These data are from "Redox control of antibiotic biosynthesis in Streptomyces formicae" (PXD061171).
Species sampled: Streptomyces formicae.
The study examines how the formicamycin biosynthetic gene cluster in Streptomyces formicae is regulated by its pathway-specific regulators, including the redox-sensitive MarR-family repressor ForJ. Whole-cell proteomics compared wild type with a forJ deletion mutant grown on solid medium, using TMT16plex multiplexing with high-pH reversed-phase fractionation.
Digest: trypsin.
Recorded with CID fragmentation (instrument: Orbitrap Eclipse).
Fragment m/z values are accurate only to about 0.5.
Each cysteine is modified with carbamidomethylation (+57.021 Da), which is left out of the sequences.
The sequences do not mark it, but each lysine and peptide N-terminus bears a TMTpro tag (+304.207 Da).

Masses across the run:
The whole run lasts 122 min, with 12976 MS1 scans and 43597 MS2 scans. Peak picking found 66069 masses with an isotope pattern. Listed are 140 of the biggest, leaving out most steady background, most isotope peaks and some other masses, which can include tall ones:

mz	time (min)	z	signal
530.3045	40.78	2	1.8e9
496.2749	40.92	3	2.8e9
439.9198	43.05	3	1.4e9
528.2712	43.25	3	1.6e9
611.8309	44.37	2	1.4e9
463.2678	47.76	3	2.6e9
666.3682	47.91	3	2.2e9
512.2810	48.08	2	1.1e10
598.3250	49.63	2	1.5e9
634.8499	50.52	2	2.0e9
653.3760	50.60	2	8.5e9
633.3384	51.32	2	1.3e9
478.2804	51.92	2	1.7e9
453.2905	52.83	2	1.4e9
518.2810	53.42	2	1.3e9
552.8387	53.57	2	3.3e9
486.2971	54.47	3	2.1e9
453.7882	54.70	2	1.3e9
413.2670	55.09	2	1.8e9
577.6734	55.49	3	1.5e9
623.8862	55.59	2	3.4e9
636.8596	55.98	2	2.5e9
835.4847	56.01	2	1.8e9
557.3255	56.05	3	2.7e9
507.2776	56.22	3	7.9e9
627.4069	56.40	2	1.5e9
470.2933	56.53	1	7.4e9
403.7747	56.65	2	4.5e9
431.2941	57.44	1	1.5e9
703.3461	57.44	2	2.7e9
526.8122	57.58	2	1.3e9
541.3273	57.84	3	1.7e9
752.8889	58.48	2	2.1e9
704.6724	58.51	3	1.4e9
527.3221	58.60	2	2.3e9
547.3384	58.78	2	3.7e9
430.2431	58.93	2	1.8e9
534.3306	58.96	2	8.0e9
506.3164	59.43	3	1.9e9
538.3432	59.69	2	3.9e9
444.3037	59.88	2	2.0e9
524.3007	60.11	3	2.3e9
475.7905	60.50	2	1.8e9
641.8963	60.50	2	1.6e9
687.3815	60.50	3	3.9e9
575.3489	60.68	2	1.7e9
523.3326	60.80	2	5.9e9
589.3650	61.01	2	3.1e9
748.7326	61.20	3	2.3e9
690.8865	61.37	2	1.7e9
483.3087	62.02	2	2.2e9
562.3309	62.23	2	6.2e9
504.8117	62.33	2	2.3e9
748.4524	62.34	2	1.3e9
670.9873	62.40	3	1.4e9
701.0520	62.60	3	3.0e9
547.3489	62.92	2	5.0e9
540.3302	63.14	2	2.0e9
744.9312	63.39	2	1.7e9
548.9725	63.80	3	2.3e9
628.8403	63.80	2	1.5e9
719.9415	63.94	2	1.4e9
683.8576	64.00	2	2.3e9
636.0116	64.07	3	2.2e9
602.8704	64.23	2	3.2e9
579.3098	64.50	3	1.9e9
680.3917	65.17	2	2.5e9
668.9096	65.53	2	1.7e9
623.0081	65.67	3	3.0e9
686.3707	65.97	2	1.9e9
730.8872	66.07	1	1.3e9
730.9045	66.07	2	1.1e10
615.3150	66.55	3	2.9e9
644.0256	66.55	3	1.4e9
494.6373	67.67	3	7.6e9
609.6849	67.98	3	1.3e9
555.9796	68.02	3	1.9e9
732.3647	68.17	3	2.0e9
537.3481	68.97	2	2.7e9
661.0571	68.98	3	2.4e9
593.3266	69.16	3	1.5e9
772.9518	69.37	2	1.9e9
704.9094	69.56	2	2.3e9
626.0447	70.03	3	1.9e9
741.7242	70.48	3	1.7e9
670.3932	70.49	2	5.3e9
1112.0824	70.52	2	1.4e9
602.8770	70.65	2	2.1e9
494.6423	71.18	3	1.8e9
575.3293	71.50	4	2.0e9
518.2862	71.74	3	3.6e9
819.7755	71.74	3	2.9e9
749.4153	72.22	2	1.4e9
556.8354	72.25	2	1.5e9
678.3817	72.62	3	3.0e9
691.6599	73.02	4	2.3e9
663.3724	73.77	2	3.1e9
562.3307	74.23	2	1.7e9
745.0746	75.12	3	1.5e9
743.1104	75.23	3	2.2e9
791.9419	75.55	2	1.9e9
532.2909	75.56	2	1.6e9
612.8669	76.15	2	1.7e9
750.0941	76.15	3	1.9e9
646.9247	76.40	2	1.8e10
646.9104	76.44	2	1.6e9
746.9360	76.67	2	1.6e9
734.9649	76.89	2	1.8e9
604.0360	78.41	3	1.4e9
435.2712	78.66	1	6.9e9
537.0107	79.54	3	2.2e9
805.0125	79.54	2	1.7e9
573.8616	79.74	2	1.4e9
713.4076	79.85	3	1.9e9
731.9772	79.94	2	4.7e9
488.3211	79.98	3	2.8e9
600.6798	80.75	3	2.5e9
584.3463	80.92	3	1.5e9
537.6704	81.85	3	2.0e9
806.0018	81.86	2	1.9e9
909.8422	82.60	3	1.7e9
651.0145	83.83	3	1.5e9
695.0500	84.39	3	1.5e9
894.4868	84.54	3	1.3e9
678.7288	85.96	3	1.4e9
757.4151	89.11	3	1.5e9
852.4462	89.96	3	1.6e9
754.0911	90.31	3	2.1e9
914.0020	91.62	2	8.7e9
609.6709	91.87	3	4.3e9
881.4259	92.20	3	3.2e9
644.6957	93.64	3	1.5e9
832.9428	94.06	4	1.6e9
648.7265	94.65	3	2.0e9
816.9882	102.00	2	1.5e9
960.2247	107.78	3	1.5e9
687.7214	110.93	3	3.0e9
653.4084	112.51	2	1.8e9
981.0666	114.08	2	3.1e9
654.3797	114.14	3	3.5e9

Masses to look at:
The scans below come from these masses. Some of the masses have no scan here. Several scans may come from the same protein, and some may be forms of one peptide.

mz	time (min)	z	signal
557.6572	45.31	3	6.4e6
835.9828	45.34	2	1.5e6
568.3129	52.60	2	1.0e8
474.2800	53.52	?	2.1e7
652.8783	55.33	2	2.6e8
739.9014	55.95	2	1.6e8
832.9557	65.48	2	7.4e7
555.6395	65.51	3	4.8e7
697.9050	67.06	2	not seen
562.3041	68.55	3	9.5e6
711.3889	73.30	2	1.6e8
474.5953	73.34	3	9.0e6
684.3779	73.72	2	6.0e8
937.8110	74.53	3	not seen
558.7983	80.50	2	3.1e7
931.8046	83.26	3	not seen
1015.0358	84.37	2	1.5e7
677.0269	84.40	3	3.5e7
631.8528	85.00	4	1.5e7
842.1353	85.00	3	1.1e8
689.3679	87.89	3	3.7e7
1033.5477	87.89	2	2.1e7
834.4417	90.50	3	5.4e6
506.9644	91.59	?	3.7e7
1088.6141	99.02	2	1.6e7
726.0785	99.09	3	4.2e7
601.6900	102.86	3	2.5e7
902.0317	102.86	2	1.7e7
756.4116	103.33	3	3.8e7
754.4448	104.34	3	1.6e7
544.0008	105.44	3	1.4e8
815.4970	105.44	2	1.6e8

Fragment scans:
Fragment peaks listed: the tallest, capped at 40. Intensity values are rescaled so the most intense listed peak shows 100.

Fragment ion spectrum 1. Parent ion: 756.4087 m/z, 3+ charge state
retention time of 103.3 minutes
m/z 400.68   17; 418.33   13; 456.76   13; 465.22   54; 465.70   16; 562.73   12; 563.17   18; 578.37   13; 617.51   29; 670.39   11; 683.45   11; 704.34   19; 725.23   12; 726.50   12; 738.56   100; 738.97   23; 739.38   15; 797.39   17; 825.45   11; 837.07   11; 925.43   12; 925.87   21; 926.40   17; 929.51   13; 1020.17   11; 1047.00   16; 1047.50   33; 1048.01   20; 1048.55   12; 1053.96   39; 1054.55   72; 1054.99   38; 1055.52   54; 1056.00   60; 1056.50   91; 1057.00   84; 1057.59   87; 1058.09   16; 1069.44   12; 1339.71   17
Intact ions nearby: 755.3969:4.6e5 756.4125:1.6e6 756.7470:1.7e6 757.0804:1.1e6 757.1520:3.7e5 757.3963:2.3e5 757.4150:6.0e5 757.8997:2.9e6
Best match: LCFVTQAVDEIGEGLRR [0.99]
Protein: Aromatic-amino-acid aminotransferase (KY5_4552, A0A291QCQ6)
Matched peaks:
m/z 400.68: y7²⁺
m/z 418.33: b1
m/z 465.22: y8²⁺
m/z 578.37: b2
m/z 617.51: y16³⁺
m/z 725.23: b3 or b10-H2O²⁺
m/z 925.87: y16²⁺
m/z 929.51: y8
m/z 1047.50: b16²⁺

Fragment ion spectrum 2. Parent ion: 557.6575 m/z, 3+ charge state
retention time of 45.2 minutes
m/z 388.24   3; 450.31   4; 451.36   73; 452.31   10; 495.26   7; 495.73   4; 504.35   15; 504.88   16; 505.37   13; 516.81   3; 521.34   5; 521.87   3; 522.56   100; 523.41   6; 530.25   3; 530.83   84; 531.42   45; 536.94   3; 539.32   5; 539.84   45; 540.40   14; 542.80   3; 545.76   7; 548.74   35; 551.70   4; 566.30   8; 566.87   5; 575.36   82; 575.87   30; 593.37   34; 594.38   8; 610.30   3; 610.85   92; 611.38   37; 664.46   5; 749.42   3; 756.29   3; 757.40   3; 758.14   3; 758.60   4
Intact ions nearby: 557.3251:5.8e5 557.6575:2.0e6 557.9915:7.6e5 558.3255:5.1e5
Best match: ATATAGETAAAK [0.90]
Protein: Transcriptional regulator, DeoR family (KY5_6161, A0A291QHI3)
Matched peaks:
m/z 451.36: y1
m/z 452.31: y1 M+1
m/z 504.35: b8²⁺ or y2-H2O
m/z 522.56: y2
m/z 523.41: y2 M+1
m/z 530.83: b9-H2O²⁺
m/z 539.84: b9²⁺
m/z 575.36: b10²⁺ or y3-H2O
m/z 593.37: y3
m/z 594.38: y3 M+1
m/z 610.85: b11²⁺
m/z 664.46: y4

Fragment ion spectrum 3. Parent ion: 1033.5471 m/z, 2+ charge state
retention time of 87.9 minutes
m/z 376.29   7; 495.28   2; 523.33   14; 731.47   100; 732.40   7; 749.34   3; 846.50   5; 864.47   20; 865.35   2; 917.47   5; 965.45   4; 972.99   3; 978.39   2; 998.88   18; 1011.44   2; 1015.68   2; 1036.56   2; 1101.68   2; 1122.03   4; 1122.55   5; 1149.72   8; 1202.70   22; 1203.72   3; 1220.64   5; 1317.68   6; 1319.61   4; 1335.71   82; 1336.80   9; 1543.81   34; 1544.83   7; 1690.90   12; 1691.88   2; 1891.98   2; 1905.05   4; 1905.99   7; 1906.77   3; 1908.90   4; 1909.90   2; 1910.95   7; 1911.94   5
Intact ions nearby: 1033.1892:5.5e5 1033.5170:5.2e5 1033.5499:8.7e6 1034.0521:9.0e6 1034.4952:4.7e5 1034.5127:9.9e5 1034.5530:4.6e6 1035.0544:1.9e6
Best match: AFPEDTAIADPAAFVAR [0.99]
Protein: Long-chain-fatty-acid--CoA ligase (KY5_0297c, A0A291Q1D9)
Matched peaks:
m/z 376.29: b1
m/z 495.28: a2
m/z 523.33: b2
m/z 731.47: y7
m/z 749.34: b4
m/z 864.47: b5
m/z 865.35: b5 M+1
m/z 917.47: y9
m/z 965.45: b6
m/z 1036.56: b7
m/z 1101.68: y11
m/z 1149.72: b8
m/z 1202.70: y12
m/z 1203.72: y12 M+1
m/z 1220.64: b9
m/z 1335.71: b10
m/z 1336.80: b10 M+1
m/z 1543.81: y15
m/z 1544.83: y15 M+1
m/z 1690.90: y16
m/z 1691.88: y16 M+1
m/z 1891.98: b16

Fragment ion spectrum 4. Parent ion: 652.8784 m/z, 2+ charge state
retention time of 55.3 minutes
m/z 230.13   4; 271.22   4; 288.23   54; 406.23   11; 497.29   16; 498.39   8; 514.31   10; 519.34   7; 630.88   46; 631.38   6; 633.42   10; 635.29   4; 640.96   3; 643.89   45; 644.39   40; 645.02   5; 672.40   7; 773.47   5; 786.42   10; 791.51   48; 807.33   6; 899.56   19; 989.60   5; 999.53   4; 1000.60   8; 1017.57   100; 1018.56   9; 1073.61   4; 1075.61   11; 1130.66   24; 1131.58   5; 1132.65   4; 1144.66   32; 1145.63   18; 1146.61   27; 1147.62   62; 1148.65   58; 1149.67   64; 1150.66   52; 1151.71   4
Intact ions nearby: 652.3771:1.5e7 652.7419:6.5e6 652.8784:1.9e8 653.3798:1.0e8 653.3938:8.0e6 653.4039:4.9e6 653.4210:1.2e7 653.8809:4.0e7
Best match: TLNGTPELR [0.99]
Protein: Peptidase, M13 family (PepO) (KY5_7856, A0A291QN07)
Matched peaks:
m/z 271.22: y2-NH3
m/z 288.23: y2
m/z 406.23: b1
m/z 497.29: y4-NH3
m/z 514.31: y4
m/z 519.34: b2
m/z 633.42: b3
m/z 643.89: precursor-H2O²⁺
m/z 773.47: b5-H2O
m/z 786.42: y7
m/z 791.51: b5
m/z 899.56: y8
m/z 989.60: a7
m/z 999.53: b7-H2O
m/z 1000.60: b7-NH3
m/z 1017.57: b7
m/z 1018.56: b7 M+1
m/z 1130.66: b8
m/z 1131.58: b8 M+1

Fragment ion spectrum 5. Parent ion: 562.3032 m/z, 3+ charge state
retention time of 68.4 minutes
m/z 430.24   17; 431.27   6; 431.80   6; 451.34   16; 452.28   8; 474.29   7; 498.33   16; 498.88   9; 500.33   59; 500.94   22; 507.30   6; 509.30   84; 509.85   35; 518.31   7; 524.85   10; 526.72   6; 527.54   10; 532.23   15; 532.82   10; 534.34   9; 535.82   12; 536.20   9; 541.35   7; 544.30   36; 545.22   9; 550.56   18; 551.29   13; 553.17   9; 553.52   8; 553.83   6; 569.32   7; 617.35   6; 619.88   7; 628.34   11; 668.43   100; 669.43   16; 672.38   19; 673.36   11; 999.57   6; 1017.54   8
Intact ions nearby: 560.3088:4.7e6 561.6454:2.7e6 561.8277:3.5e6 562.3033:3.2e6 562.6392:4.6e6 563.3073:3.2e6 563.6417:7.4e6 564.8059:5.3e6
Best match: YTVPTFQNPTGR [0.80]
Protein: Aromatic-amino-acid aminotransferase (KY5_4552, A0A291QCQ6), if the peptide is right
Matched peaks:
m/z 430.24: y4
m/z 431.27: y4 M+1
m/z 498.33: b6-H2O²⁺
m/z 500.33: y9-H2O²⁺
m/z 507.30: b6²⁺
m/z 509.30: y9²⁺
m/z 541.35: a2
m/z 544.30: y5
m/z 545.22: y5 M+1
m/z 551.29: b2-H2O
m/z 569.32: b2
m/z 628.34: b8²⁺
m/z 668.43: b3
m/z 669.43: b3 M+1
m/z 672.38: y6
m/z 673.36: y6 M+1
m/z 999.57: y9-H2O
m/z 1017.54: y9

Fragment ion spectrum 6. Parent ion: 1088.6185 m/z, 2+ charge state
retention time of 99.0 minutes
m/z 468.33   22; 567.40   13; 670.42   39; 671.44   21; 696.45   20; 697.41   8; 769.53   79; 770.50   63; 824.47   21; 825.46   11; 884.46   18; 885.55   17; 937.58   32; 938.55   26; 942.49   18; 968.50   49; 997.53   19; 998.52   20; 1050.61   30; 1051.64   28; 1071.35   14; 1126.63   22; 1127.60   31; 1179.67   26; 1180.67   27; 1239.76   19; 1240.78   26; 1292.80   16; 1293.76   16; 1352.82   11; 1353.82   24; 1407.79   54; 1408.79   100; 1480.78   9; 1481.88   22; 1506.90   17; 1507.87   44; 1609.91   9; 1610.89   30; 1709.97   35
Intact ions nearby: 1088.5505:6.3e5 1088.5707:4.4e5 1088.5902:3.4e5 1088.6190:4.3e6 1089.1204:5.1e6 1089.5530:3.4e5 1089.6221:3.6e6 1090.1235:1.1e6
Best match: YVEQLIELDVPVEAVR [0.90]
Protein: Transcriptional regulator, DeoR family (KY5_6161, A0A291QHI3)
Matched peaks:
m/z 468.33: b1
m/z 567.40: b2
m/z 670.42: y6
m/z 671.44: y6 M+1
m/z 696.45: b3
m/z 697.41: b3 M+1
m/z 769.53: y7
m/z 824.47: b4
m/z 825.46: b4 M+1
m/z 884.46: y8
m/z 937.58: b5
m/z 997.53: y9
m/z 1050.61: b6
m/z 1126.63: y10
m/z 1179.67: b7
m/z 1239.76: y11
m/z 1292.80: b8
m/z 1293.76: b8 M+1
m/z 1352.82: y12
m/z 1407.79: b9
m/z 1480.78: y13
m/z 1506.90: b10
m/z 1609.91: y14

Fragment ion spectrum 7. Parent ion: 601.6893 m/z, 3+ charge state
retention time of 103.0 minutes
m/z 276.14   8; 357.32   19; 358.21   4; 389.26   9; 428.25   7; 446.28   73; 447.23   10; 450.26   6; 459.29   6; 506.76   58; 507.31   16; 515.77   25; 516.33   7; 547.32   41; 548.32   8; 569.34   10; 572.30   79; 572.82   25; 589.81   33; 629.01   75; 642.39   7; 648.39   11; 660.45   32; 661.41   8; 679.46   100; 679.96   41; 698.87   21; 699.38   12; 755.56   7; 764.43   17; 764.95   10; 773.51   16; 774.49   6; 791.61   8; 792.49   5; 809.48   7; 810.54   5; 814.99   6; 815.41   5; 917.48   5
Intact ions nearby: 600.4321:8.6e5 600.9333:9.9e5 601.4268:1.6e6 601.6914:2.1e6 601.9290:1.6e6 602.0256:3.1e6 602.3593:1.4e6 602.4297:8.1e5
Best match: EVDPATLLLTGLTR [0.99]
Protein: TldE/PmbA family protein, Actinobacterial subgroup (KY5_1722, A0A291Q4N7)
Matched peaks:
m/z 276.14: y2
m/z 389.26: y3
m/z 428.25: y4-H2O
m/z 446.28: y4
m/z 447.23: y4 M+1
m/z 459.29: b6²⁺
m/z 506.76: b7-H2O²⁺
m/z 515.77: b7²⁺
m/z 547.32: y5
m/z 548.32: y5 M+1
m/z 569.34: y11-H2O²⁺
m/z 572.30: b8²⁺
m/z 629.01: b9²⁺
m/z 642.39: y6-H2O
m/z 648.39: b3
m/z 660.45: y6
m/z 661.41: y6 M+1
m/z 679.46: b10²⁺
m/z 698.87: b11-H2O²⁺
m/z 764.43: b12²⁺
m/z 773.51: y7
m/z 774.49: y7 M+1
m/z 814.99: b13²⁺
m/z 917.48: b6

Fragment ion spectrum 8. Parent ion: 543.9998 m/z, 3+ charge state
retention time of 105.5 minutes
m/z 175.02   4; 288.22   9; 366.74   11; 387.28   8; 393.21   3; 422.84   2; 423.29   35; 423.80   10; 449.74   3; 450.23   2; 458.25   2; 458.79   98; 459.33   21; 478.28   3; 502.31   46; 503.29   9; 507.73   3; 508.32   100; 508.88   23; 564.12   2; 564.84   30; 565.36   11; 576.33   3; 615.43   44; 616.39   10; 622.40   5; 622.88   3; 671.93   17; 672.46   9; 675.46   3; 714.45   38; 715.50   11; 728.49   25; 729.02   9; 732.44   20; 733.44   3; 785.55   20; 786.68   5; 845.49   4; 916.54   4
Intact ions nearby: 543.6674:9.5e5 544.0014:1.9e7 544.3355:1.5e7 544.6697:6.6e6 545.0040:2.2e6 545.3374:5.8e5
Best match: AAEVGLAVLDVLR [0.99]
Protein: non-specific serine/threonine protein kinase (KY5_4862, A0A291QDJ8)
Matched peaks:
m/z 175.02: y1
m/z 288.22: y2
m/z 366.74: b5²⁺
m/z 387.28: y3
m/z 393.21: y7²⁺
m/z 423.29: b6²⁺
m/z 458.79: b7²⁺
m/z 478.28: y9²⁺
m/z 502.31: y4
m/z 503.29: y4 M+1
m/z 508.32: b8²⁺
m/z 564.84: b9²⁺
m/z 576.33: b3
m/z 615.43: y5
m/z 616.39: y5 M+1
m/z 622.40: b10²⁺
m/z 671.93: b11²⁺
m/z 675.46: b4
m/z 714.45: y6
m/z 715.50: y6 M+1
m/z 728.49: b12²⁺
m/z 732.44: b5
m/z 733.44: b5 M+1
m/z 785.55: y7
m/z 786.68: y7 M+1
m/z 845.49: b6
m/z 916.54: b7

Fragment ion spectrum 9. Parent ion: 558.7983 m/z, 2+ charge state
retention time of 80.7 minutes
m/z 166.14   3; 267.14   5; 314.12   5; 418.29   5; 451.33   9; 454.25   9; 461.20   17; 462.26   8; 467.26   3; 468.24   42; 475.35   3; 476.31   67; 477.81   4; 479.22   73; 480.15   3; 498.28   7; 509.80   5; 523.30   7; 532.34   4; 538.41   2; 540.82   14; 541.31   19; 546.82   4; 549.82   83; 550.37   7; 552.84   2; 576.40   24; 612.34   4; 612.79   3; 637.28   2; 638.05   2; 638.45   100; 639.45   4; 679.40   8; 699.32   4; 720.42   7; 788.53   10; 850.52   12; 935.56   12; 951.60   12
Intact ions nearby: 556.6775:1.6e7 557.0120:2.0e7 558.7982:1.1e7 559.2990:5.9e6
Best match: IGYPDTF [0.98]
Protein: Peptidase, M13 family (PepO) (KY5_7856, A0A291QN07)
Matched peaks:
m/z 166.14: y1
m/z 267.14: y2
m/z 418.29: b1
m/z 461.20: y4-H2O
m/z 475.35: b2
m/z 479.22: y4
m/z 480.15: y4 M+1
m/z 549.82: precursor-H2O²⁺
m/z 638.45: b3
m/z 639.45: b3 M+1
m/z 699.32: y6
m/z 850.52: b5
m/z 951.60: b6

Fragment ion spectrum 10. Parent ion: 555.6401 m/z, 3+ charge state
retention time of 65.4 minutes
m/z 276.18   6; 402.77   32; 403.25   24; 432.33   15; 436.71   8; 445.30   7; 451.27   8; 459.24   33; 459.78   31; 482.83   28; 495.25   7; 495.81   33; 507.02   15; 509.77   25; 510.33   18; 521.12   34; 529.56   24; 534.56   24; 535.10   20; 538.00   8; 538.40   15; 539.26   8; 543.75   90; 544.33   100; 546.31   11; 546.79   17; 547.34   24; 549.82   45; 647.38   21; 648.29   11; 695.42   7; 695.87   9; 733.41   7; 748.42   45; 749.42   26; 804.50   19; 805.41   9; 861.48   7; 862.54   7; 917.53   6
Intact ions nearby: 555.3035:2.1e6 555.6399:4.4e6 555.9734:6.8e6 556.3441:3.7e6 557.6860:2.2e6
Best match: WAGNALTTNGVTR [0.99]
Protein: TldE/PmbA family protein, Actinobacterial subgroup (KY5_1722, A0A291Q4N7)
Matched peaks:
m/z 276.18: y2
m/z 402.77: b5²⁺
m/z 432.33: y4
m/z 459.24: b6²⁺
m/z 509.77: b7²⁺
m/z 544.33: b2-H2O
m/z 546.31: y5
m/z 549.82: precursor-H2O³⁺
m/z 647.38: y6
m/z 648.29: y6 M+1
m/z 695.87: b11²⁺
m/z 733.41: b4
m/z 748.42: y7
m/z 749.42: y7 M+1
m/z 804.50: b5
m/z 805.41: b5 M+1
m/z 861.48: y8
m/z 917.53: b6

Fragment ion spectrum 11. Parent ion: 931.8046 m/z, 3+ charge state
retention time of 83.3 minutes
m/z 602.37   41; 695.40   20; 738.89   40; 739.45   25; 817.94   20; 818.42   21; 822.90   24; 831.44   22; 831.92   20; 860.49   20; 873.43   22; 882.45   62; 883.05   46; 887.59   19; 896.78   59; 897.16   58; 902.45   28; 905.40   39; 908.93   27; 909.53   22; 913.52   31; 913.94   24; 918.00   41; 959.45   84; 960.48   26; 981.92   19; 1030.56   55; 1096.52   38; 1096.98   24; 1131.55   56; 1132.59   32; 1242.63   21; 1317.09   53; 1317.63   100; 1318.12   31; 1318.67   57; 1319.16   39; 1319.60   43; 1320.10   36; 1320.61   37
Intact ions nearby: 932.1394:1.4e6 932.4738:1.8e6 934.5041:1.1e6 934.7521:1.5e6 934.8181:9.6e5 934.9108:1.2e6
Best match: ERPGALWQFSWTAGANDTTAGPR [0.90]
Protein: non-specific serine/threonine protein kinase (KY5_4864, A0A291QE35)
Matched peaks:
m/z 602.37: y6
m/z 695.40: b9²⁺
m/z 738.89: b10²⁺
m/z 822.90: b11-H2O²⁺
m/z 831.44: y8
m/z 873.43: b12-H2O²⁺
m/z 882.45: b12²⁺
m/z 902.45: y9
m/z 908.93: b13-H2O²⁺
m/z 918.00: b13²⁺
m/z 959.45: y10
m/z 960.48: y10 M+1
m/z 981.92: b15²⁺
m/z 1030.56: y11
m/z 1096.52: b17²⁺
m/z 1131.55: y12
m/z 1132.59: y12 M+1
m/z 1242.63: b8
m/z 1317.63: y13

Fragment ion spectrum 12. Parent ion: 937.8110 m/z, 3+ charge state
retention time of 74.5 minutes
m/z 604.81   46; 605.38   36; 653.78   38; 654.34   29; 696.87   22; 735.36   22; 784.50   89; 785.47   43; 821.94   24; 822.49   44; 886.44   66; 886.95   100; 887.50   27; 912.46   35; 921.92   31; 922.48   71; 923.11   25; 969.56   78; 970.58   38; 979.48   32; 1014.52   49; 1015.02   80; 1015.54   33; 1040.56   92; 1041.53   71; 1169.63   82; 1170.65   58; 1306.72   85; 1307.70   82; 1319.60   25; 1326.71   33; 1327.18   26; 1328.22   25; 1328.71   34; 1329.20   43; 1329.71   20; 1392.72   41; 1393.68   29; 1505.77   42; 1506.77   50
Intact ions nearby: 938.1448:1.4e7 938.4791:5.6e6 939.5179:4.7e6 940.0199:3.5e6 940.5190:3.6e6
Best match: AQACWSEALAIHEAGGAPEAAQLR [0.90]
Protein: OmpR/PhoB-type domain-containing protein (KY5_3514, A0A291QA76)
Matched peaks:
m/z 653.78: y13²⁺
m/z 696.87: b10²⁺
m/z 735.36: b4
m/z 784.50: y7
m/z 785.47: y7 M+1
m/z 821.94: b12²⁺
m/z 886.44: b13²⁺
m/z 912.46: y9
m/z 921.92: b14²⁺
m/z 969.56: y10
m/z 970.58: y10 M+1
m/z 979.48: b16²⁺
m/z 1014.52: b17²⁺
m/z 1040.56: y11
m/z 1041.53: y11 M+1
m/z 1169.63: y12
m/z 1170.65: y12 M+1
m/z 1306.72: y13
m/z 1307.70: y13 M+1
m/z 1319.60: b23²⁺
m/z 1392.72: b10
m/z 1393.68: b10 M+1
m/z 1505.77: b11

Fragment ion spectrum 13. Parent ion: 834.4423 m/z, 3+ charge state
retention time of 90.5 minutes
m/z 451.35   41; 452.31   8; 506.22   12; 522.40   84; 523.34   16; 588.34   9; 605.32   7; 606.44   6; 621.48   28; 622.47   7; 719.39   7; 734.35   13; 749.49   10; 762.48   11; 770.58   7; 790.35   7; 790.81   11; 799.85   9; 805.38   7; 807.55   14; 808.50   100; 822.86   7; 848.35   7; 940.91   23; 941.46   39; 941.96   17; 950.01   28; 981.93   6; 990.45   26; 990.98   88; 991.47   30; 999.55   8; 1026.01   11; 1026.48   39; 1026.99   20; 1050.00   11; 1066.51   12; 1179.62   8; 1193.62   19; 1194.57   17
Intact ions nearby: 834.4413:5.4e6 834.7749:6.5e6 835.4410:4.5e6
Best match: LESDPM[Oxidation]SLSGELDWVAK [0.90]
Protein: Pup ligase PafA-like protein (KY5_1449c, A0A291Q4P5)
Matched peaks:
m/z 451.35: y1
m/z 452.31: y1 M+1
m/z 522.40: y2
m/z 523.34: y2 M+1
m/z 588.34: b8-H2O²⁺
m/z 621.48: y3
m/z 622.47: y3 M+1
m/z 734.35: b11²⁺
m/z 749.49: b4
m/z 790.81: b12²⁺
m/z 807.55: y4
m/z 940.91: b14²⁺
m/z 990.98: b15²⁺
m/z 1026.48: b16²⁺
m/z 1193.62: b8
m/z 1194.57: b8 M+1

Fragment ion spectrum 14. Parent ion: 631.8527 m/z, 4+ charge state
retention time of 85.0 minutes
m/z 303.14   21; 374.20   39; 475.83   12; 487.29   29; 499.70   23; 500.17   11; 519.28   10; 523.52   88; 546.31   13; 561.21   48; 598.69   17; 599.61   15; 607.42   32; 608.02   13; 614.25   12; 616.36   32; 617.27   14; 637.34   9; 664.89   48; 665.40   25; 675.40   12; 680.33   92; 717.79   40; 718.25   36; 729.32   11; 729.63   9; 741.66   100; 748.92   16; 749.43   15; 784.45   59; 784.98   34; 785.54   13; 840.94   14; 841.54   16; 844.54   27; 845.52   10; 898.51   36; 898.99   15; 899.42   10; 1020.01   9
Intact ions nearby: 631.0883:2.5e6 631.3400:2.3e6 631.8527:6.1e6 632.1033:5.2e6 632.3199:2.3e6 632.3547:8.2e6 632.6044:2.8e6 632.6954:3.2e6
Best match: DFKDVDPAALDLELAQR [0.99]
Protein: TldE/PmbA family protein, Actinobacterial subgroup (KY5_1722, A0A291Q4N7)
Matched peaks:
m/z 303.14: y2
m/z 374.20: y3
m/z 487.29: y4
m/z 607.42: b5²⁺
m/z 616.36: y5
m/z 617.27: y5 M+1
m/z 664.89: b6²⁺
m/z 729.32: y6
m/z 748.92: b8²⁺
m/z 784.45: b9²⁺
m/z 840.94: b10²⁺
m/z 844.54: y7
m/z 845.52: y7 M+1
m/z 898.51: b11²⁺
m/z 1020.01: b13²⁺

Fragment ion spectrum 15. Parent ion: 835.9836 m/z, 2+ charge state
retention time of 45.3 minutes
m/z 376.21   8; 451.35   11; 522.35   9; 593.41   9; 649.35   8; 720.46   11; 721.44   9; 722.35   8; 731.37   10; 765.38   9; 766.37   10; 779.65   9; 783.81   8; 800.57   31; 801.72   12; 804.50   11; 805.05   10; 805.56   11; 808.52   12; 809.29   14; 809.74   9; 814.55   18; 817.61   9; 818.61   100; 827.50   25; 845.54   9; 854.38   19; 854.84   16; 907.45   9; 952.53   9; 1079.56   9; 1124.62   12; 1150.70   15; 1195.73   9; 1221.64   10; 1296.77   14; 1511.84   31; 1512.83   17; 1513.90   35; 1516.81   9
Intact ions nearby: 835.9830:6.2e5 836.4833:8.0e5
Same neutral mass as scan 2, at another charge and at about the same time. The peaks in common include scan 2's y1, y2 and y3.
Best match: ATATAGETAAAK [0.90]
Protein: Transcriptional regulator, DeoR family (KY5_6161, A0A291QHI3)
Matched peaks:
m/z 376.21: b1
m/z 451.35: y1
m/z 522.35: y2
m/z 593.41: y3
m/z 649.35: b4
m/z 720.46: b5
m/z 765.38: y5

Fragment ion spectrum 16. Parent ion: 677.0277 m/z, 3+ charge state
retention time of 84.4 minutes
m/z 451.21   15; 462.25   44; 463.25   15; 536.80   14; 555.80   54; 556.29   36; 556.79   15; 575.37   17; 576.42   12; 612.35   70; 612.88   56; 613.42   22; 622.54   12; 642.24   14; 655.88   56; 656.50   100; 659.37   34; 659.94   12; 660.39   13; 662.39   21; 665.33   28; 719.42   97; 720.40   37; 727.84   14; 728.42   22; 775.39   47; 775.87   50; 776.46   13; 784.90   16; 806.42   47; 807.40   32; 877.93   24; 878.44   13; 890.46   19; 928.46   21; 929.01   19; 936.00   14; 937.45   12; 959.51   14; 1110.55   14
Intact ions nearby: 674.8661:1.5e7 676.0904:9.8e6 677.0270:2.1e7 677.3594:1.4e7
Best match: LANATDYGLSGSIWTR [0.99]
Protein: Aldehyde dehydrogenase in hypothetical Actinobacterial gene cluster (KY5_1407c, A0A291Q4K5)
Matched peaks:
m/z 451.21: y8-H2O²⁺
m/z 462.25: y3
m/z 463.25: y3 M+1
m/z 555.80: b8²⁺
m/z 575.37: y4
m/z 612.35: b9²⁺
m/z 655.88: b10²⁺
m/z 662.39: y5
m/z 719.42: y6
m/z 720.40: y6 M+1
m/z 727.84: b12²⁺
m/z 775.39: b5 or b13-H2O²⁺
m/z 784.90: b13²⁺
m/z 806.42: y7
m/z 877.93: b14²⁺
m/z 890.46: b6
m/z 928.46: b15²⁺
m/z 959.51: y9-NH3
m/z 1110.55: b8

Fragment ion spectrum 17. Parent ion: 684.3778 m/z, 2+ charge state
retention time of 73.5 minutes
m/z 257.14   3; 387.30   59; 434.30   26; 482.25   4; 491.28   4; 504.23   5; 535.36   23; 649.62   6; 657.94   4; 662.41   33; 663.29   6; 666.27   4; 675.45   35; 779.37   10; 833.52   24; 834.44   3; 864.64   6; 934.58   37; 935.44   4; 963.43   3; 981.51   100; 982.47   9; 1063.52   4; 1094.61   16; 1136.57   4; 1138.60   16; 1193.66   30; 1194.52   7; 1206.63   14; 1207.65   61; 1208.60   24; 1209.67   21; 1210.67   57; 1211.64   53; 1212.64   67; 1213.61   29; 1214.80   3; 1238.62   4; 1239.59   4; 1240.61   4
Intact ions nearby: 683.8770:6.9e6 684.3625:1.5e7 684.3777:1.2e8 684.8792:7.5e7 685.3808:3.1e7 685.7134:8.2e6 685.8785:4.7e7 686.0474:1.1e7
Best match: ETPFSDIVR [0.99]
Protein: Pup ligase PafA-like protein (KY5_1449c, A0A291Q4P5)
Matched peaks:
m/z 257.14: y2-NH3
m/z 387.30: y3
m/z 434.30: b1
m/z 535.36: b2
m/z 675.45: precursor-H2O²⁺
m/z 779.37: b4
m/z 833.52: y7
m/z 834.44: y7 M+1
m/z 934.58: y8
m/z 935.44: y8 M+1
m/z 963.43: b6-H2O
m/z 981.51: b6
m/z 982.47: b6 M+1
m/z 1094.61: b7
m/z 1193.66: b8
m/z 1194.52: b8 M+1

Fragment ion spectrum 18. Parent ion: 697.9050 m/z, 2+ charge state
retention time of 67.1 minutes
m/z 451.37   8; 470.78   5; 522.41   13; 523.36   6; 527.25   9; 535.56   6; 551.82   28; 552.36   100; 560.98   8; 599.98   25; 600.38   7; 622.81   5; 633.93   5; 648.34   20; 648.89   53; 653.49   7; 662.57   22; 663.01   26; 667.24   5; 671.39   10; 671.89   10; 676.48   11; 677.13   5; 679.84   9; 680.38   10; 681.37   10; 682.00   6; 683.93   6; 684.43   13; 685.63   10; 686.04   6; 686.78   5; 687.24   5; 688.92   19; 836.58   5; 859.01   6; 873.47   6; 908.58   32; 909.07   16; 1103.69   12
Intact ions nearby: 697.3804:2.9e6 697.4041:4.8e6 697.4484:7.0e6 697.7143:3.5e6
Best match: not identified

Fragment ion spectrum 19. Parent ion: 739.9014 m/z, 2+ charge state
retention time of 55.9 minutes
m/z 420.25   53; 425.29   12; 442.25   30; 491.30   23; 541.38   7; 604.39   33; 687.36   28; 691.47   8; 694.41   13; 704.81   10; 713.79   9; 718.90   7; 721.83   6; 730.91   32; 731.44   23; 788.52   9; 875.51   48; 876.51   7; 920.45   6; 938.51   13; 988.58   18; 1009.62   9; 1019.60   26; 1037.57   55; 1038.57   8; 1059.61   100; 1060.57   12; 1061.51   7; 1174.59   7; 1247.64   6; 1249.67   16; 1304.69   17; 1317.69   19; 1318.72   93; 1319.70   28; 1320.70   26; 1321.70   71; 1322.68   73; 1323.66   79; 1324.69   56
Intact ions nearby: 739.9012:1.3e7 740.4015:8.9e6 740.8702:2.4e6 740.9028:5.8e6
Best match: DAISCSVPVAR [0.99]
Protein: Glycerol operon regulatory protein (KY5_1791, A0A291Q528)
Matched peaks:
m/z 420.25: b1
m/z 425.29: y4-NH3
m/z 442.25: y4
m/z 491.30: b2
m/z 541.38: y5
m/z 604.39: b3
m/z 691.47: b4
m/z 730.91: precursor-H2O²⁺
m/z 788.52: y7
m/z 875.51: y8
m/z 876.51: y8 M+1
m/z 920.45: b6-H2O
m/z 938.51: b6
m/z 988.58: y9
m/z 1019.60: b7-H2O
m/z 1037.57: b7
m/z 1038.57: b7 M+1
m/z 1059.61: y10
m/z 1060.57: y10 M+1
m/z 1304.69: b10

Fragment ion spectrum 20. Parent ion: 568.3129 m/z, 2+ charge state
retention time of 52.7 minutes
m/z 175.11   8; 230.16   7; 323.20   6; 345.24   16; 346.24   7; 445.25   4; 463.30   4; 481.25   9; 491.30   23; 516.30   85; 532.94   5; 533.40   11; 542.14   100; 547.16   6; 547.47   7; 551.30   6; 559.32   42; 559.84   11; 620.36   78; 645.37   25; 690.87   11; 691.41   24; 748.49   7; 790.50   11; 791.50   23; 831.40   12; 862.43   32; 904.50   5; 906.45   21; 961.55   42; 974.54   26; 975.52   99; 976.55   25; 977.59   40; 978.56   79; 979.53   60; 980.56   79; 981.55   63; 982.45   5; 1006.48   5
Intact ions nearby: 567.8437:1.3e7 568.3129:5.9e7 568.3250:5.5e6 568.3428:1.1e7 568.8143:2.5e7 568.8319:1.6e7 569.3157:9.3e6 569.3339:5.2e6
Best match: WEAGNVR [0.99]
Protein: Aldehyde dehydrogenase in hypothetical Actinobacterial gene cluster (KY5_1407c, A0A291Q4K5)
Matched peaks:
m/z 175.11: y1
m/z 323.20: y6²⁺
m/z 445.25: y4
m/z 463.30: a1
m/z 491.30: b1
m/z 516.30: y5
m/z 559.32: precursor-H2O²⁺
m/z 620.36: b2
m/z 645.37: y6
m/z 691.41: b3
m/z 748.49: b4
m/z 862.43: b5
m/z 961.55: b6

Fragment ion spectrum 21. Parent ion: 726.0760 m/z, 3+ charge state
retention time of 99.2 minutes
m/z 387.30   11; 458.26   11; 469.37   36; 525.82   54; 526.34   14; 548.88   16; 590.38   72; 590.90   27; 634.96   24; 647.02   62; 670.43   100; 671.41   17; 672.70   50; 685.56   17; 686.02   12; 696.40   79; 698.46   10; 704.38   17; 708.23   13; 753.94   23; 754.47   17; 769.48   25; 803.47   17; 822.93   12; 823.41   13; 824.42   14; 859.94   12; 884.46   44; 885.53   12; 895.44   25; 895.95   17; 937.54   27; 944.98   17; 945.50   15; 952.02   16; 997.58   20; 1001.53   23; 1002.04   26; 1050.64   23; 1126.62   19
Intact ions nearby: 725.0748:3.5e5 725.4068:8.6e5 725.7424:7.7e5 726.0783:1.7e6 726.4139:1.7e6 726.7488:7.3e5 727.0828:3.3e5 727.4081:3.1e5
Same neutral mass as scan 6, in a different charge state and at about the same time. The peaks in common include that scan's b4, b5, b6, y6, y7, y8, y9 and y10.
Best match: YVEQLIELDVPVEAVR [0.99]
Protein: Transcriptional regulator, DeoR family (KY5_6161, A0A291QHI3)
Matched peaks:
m/z 469.37: b5²⁺
m/z 525.82: b6²⁺
m/z 590.38: b7²⁺
m/z 647.02: b8²⁺
m/z 670.43: y6
m/z 671.41: y6 M+1
m/z 696.40: b3
m/z 704.38: b9²⁺
m/z 753.94: b10²⁺
m/z 769.48: y7
m/z 824.42: b4
m/z 884.46: y8
m/z 885.53: y8 M+1
m/z 937.54: b5
m/z 952.02: b14²⁺
m/z 997.58: y9
m/z 1002.04: b15²⁺
m/z 1050.64: b6
m/z 1126.62: y10

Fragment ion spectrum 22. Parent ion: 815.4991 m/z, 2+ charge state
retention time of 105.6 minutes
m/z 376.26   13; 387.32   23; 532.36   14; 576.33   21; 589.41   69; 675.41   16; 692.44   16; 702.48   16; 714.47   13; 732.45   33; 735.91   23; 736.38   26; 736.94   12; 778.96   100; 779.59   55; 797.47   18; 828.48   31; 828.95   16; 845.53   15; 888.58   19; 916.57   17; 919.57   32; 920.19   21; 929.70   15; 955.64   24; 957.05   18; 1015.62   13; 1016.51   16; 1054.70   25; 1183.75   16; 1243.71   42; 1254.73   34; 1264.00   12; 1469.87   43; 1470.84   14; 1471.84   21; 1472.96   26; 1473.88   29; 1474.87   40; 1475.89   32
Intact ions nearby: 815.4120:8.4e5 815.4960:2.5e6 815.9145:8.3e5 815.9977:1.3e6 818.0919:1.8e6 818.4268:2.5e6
The same neutral mass as scan 8, in a different charge state and at about the same time. Recurring here: scan 8's b3, b4, b5, b6, b7 and y3.
Best match: AAEVGLAVLDVLR [0.99]
Protein: non-specific serine/threonine protein kinase (KY5_4862, A0A291QDJ8)
Matched peaks:
m/z 376.26: b1
m/z 387.32: y3
m/z 576.33: b3
m/z 675.41: b4
m/z 714.47: y6 or b5-H2O
m/z 732.45: b5
m/z 845.53: b6
m/z 888.58: a7
m/z 916.57: b7
m/z 955.64: y9
m/z 1015.62: b8
m/z 1054.70: y10
m/z 1183.75: y11
m/z 1243.71: b10
m/z 1254.73: y12

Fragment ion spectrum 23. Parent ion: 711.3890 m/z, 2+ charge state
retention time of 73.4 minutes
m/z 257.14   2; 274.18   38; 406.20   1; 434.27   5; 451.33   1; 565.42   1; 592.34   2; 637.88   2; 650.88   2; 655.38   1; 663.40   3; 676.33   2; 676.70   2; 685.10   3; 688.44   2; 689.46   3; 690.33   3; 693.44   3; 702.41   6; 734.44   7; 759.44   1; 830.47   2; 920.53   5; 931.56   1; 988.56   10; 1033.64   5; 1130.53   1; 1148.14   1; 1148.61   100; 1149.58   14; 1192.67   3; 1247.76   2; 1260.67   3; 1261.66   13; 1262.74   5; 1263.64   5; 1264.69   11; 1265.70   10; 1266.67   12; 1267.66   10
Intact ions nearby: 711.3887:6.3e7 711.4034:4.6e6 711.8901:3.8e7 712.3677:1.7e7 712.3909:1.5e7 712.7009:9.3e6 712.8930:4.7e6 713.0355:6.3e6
Best match: EGTAAWLDVR [0.99]
Protein: DUF4097 domain-containing protein (KY5_5708, A0A291QGT9)
Matched peaks:
m/z 274.18: y2
m/z 434.27: b1
m/z 592.34: b3
m/z 663.40: b4
m/z 702.41: precursor-H2O²⁺
m/z 734.44: b5
m/z 920.53: b6
m/z 988.56: y9
m/z 1033.64: b7
m/z 1148.61: b8
m/z 1149.58: b8 M+1
m/z 1247.76: b9

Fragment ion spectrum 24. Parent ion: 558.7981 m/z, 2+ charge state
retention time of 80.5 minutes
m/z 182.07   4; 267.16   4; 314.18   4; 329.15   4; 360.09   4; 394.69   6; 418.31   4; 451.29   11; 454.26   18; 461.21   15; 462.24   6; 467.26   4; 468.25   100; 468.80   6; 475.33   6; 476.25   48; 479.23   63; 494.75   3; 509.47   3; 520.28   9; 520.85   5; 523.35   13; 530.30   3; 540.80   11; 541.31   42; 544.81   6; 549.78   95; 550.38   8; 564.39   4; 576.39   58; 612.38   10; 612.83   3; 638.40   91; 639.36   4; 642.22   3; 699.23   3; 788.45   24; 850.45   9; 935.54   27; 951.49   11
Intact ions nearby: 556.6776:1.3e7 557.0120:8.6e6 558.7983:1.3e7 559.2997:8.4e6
The same precursor as scan 9 and at about the same time. The peaks in common include that scan's b1, b2, b3, b5, b6, y2, y4 and y6.
Best match: IGYPDTF [0.99]
Protein: Peptidase, M13 family (PepO) (KY5_7856, A0A291QN07)
Matched peaks:
m/z 267.16: y2
m/z 418.31: b1
m/z 461.21: y4-H2O
m/z 462.24: y4-H2O M+1
m/z 475.33: b2
m/z 479.23: y4
m/z 549.78: precursor-H2O²⁺
m/z 638.40: b3
m/z 639.36: b3 M+1
m/z 642.22: y5
m/z 699.23: y6
m/z 850.45: b5
m/z 951.49: b6

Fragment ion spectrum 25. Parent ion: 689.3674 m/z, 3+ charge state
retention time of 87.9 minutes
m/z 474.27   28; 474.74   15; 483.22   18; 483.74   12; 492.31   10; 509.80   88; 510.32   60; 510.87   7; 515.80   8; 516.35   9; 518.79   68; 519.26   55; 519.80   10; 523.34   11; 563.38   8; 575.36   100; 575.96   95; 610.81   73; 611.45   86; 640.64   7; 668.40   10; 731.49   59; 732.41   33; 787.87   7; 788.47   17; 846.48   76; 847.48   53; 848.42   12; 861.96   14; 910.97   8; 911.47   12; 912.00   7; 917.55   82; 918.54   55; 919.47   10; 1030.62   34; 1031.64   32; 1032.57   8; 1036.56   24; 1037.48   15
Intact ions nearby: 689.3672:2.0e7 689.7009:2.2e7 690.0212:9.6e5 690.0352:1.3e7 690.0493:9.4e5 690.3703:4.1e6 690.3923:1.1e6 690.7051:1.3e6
Same neutral mass as scan 3, in a different charge state and at about the same time. Recurring here: that scan's b2, b7, y7 and y9.
Best match: AFPEDTAIADPAAFVAR [0.90]
Protein: Long-chain-fatty-acid--CoA ligase (KY5_0297c, A0A291Q1D9)
Matched peaks:
m/z 492.31: y4
m/z 515.80: y10²⁺
m/z 523.34: b2
m/z 563.38: y5
m/z 575.36: b8²⁺
m/z 610.81: b9²⁺
m/z 668.40: b10²⁺
m/z 731.49: y7
m/z 732.41: y7 M+1
m/z 787.87: b13²⁺
m/z 846.48: y8
m/z 847.48: y8 M+1
m/z 911.47: b15²⁺
m/z 917.55: y9
m/z 918.54: y9 M+1
m/z 1030.62: y10
m/z 1036.56: b7
m/z 1037.48: b7 M+1

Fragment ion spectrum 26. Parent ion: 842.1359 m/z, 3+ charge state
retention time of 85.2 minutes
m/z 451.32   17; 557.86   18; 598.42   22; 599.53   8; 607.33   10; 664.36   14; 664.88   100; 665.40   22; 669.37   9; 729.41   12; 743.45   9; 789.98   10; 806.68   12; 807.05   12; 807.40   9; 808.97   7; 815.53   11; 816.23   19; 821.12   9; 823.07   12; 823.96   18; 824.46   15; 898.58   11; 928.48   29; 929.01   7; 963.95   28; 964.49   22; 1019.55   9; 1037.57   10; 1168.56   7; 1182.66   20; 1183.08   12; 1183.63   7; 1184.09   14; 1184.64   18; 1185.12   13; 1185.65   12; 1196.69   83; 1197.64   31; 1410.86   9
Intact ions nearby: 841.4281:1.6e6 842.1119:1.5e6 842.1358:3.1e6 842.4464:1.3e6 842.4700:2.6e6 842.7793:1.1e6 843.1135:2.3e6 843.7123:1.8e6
The same neutral mass as scan 14, at another charge and at about the same time. Shared peaks include scan 14's b5²⁺, b6²⁺, b11²⁺, b13²⁺ and y6.
Best match: DFKDVDPAALDLELAQR [0.90]
Protein: TldE/PmbA family protein, Actinobacterial subgroup (KY5_1722, A0A291Q4N7)
Matched peaks:
m/z 557.86: b4²⁺
m/z 607.33: b5²⁺
m/z 664.88: b6²⁺
m/z 729.41: y6
m/z 898.58: b11²⁺
m/z 1019.55: b13²⁺
m/z 1196.69: y11
m/z 1197.64: y11 M+1
m/z 1410.86: y13

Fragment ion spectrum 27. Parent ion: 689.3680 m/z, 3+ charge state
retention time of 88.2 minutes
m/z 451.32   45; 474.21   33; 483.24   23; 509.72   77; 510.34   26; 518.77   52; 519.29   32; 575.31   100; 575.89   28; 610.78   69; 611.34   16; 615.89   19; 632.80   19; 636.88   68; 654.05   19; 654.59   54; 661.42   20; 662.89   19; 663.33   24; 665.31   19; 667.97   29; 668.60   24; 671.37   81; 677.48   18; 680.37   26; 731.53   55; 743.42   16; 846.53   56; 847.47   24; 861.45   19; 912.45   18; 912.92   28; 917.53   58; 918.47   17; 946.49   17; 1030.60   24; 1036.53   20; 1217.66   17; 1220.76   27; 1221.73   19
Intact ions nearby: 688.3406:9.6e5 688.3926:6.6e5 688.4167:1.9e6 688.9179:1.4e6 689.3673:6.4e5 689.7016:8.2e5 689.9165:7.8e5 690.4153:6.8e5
Same precursor as scan 25 and at about the same time. The peaks in common include that scan's b7, b8²⁺, b9²⁺, b10²⁺, y7, y8, y9 and y10.
Best match: AFPEDTAIADPAAFVAR [0.90]
Protein: Long-chain-fatty-acid--CoA ligase (KY5_0297c, A0A291Q1D9)
Matched peaks:
m/z 575.31: b8²⁺
m/z 610.78: b9²⁺
m/z 668.60: b10²⁺
m/z 731.53: y7
m/z 743.42: b12-H2O²⁺
m/z 846.53: y8
m/z 847.47: y8 M+1
m/z 861.45: b14²⁺
m/z 917.53: y9
m/z 918.47: y9 M+1
m/z 946.49: b16²⁺
m/z 1030.60: y10
m/z 1036.53: b7
m/z 1220.76: b9
m/z 1221.73: b9 M+1

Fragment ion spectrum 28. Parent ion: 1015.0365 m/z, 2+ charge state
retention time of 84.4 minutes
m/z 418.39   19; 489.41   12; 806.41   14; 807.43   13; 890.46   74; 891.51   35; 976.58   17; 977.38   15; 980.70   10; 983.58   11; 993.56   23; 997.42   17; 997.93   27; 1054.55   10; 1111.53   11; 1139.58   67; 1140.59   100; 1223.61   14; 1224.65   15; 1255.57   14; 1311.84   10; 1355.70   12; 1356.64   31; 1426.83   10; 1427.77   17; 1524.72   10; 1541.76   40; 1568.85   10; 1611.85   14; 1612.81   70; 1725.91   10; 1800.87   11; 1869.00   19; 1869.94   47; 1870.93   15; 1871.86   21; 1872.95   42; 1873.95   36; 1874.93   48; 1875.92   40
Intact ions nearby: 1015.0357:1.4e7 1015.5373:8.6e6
Best match: LANATDYGLSGSIWTR [0.90]
Protein: Aldehyde dehydrogenase in hypothetical Actinobacterial gene cluster (KY5_1407c, A0A291Q4K5)
Matched peaks:
m/z 418.39: b1
m/z 489.41: b2
m/z 806.41: y7
m/z 890.46: b6
m/z 891.51: b6 M+1
m/z 976.58: y9
m/z 1139.58: y10
m/z 1223.61: b9
m/z 1355.70: y12
m/z 1426.83: y13
m/z 1611.85: y15
m/z 1725.91: a14

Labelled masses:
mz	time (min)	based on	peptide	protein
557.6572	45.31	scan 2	ATATAGETAAAK	Transcriptional regulator, DeoR family (A0A291QHI3)
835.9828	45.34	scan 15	ATATAGETAAAK	Transcriptional regulator, DeoR family (A0A291QHI3)
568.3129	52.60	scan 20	WEAGNVR	Aldehyde dehydrogenase in hypothetical Actinobacterial gene cluster (A0A291Q4K5)
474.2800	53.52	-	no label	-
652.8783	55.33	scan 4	TLNGTPELR	Peptidase, M13 family (PepO) (A0A291QN07)
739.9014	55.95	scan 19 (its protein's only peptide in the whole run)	DAISCSVPVAR	Glycerol operon regulatory protein (A0A291Q528) (rests on one peptide)
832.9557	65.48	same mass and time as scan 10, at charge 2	WAGNALTTNGVTR	TldE/PmbA family protein, Actinobacterial subgroup (A0A291Q4N7)
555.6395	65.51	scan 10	WAGNALTTNGVTR	TldE/PmbA family protein, Actinobacterial subgroup (A0A291Q4N7)
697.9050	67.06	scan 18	no label	-
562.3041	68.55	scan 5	YTVPTFQNPTGR (uncertain)	Aromatic-amino-acid aminotransferase (A0A291QCQ6), if the peptide is right
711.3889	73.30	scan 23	EGTAAWLDVR	DUF4097 domain-containing protein (A0A291QGT9)
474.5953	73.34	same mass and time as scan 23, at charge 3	EGTAAWLDVR	DUF4097 domain-containing protein (A0A291QGT9)
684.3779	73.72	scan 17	ETPFSDIVR	Pup ligase PafA-like protein (A0A291Q4P5)
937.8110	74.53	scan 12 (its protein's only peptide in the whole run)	AQACWSEALAIHEAGGAPEAAQLR	OmpR/PhoB-type domain-containing protein (A0A291QA76) (rests on one peptide)
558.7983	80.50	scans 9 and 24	IGYPDTF	Peptidase, M13 family (PepO) (A0A291QN07)
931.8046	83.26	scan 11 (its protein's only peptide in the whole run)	ERPGALWQFSWTAGANDTTAGPR	non-specific serine/threonine protein kinase (A0A291QE35) (rests on one peptide)
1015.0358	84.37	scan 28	LANATDYGLSGSIWTR	Aldehyde dehydrogenase in hypothetical Actinobacterial gene cluster (A0A291Q4K5)
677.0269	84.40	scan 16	LANATDYGLSGSIWTR	Aldehyde dehydrogenase in hypothetical Actinobacterial gene cluster (A0A291Q4K5)
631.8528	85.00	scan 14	DFKDVDPAALDLELAQR	TldE/PmbA family protein, Actinobacterial subgroup (A0A291Q4N7)
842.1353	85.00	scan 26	DFKDVDPAALDLELAQR	TldE/PmbA family protein, Actinobacterial subgroup (A0A291Q4N7)
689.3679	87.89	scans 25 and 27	AFPEDTAIADPAAFVAR	Long-chain-fatty-acid--CoA ligase (A0A291Q1D9)
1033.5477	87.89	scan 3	AFPEDTAIADPAAFVAR	Long-chain-fatty-acid--CoA ligase (A0A291Q1D9)
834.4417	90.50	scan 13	LESDPM[Oxidation]SLSGELDWVAK	Pup ligase PafA-like protein (A0A291Q4P5)
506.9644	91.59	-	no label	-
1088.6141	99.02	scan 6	YVEQLIELDVPVEAVR	Transcriptional regulator, DeoR family (A0A291QHI3)
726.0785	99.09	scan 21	YVEQLIELDVPVEAVR	Transcriptional regulator, DeoR family (A0A291QHI3)
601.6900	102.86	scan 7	EVDPATLLLTGLTR	TldE/PmbA family protein, Actinobacterial subgroup (A0A291Q4N7)
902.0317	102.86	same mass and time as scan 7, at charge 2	EVDPATLLLTGLTR	TldE/PmbA family protein, Actinobacterial subgroup (A0A291Q4N7)
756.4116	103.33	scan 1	LCFVTQAVDEIGEGLRR	Aromatic-amino-acid aminotransferase (A0A291QCQ6)
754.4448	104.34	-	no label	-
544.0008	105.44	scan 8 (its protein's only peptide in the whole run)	AAEVGLAVLDVLR	non-specific serine/threonine protein kinase (A0A291QDJ8) (rests on one peptide)
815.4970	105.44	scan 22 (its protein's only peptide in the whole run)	AAEVGLAVLDVLR	non-specific serine/threonine protein kinase (A0A291QDJ8) (rests on one peptide)

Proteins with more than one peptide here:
- Scans 2, 6, 15 and 21: 2 peptides of Transcriptional regulator, DeoR family (KY5_6161, A0A291QHI3). These scans cover residues 40-55 and 97-108 of its 329 residues.
- Scans 4, 9 and 24: 2 peptides of Peptidase, M13 family (PepO) (KY5_7856, A0A291QN07). These scans cover residues 312-320 and 395-401 of its 655 residues.
- Scans 7, 10, 14 and 26: 3 peptides of TldE/PmbA family protein, Actinobacterial subgroup (KY5_1722, A0A291Q4N7). These scans cover residues 38-50, 198-214 and 380-393 of its 464 residues.
- Scans 13 and 17: 2 peptides of Pup ligase PafA-like protein (KY5_1449c, A0A291Q4P5). These scans cover residues 164-172 and 351-367 of its 503 residues.
- Scans 16, 20 and 28: 2 peptides of Aldehyde dehydrogenase in hypothetical Actinobacterial gene cluster (KY5_1407c, A0A291Q4K5). These scans cover residues 81-87 and 372-387 of its 450 residues.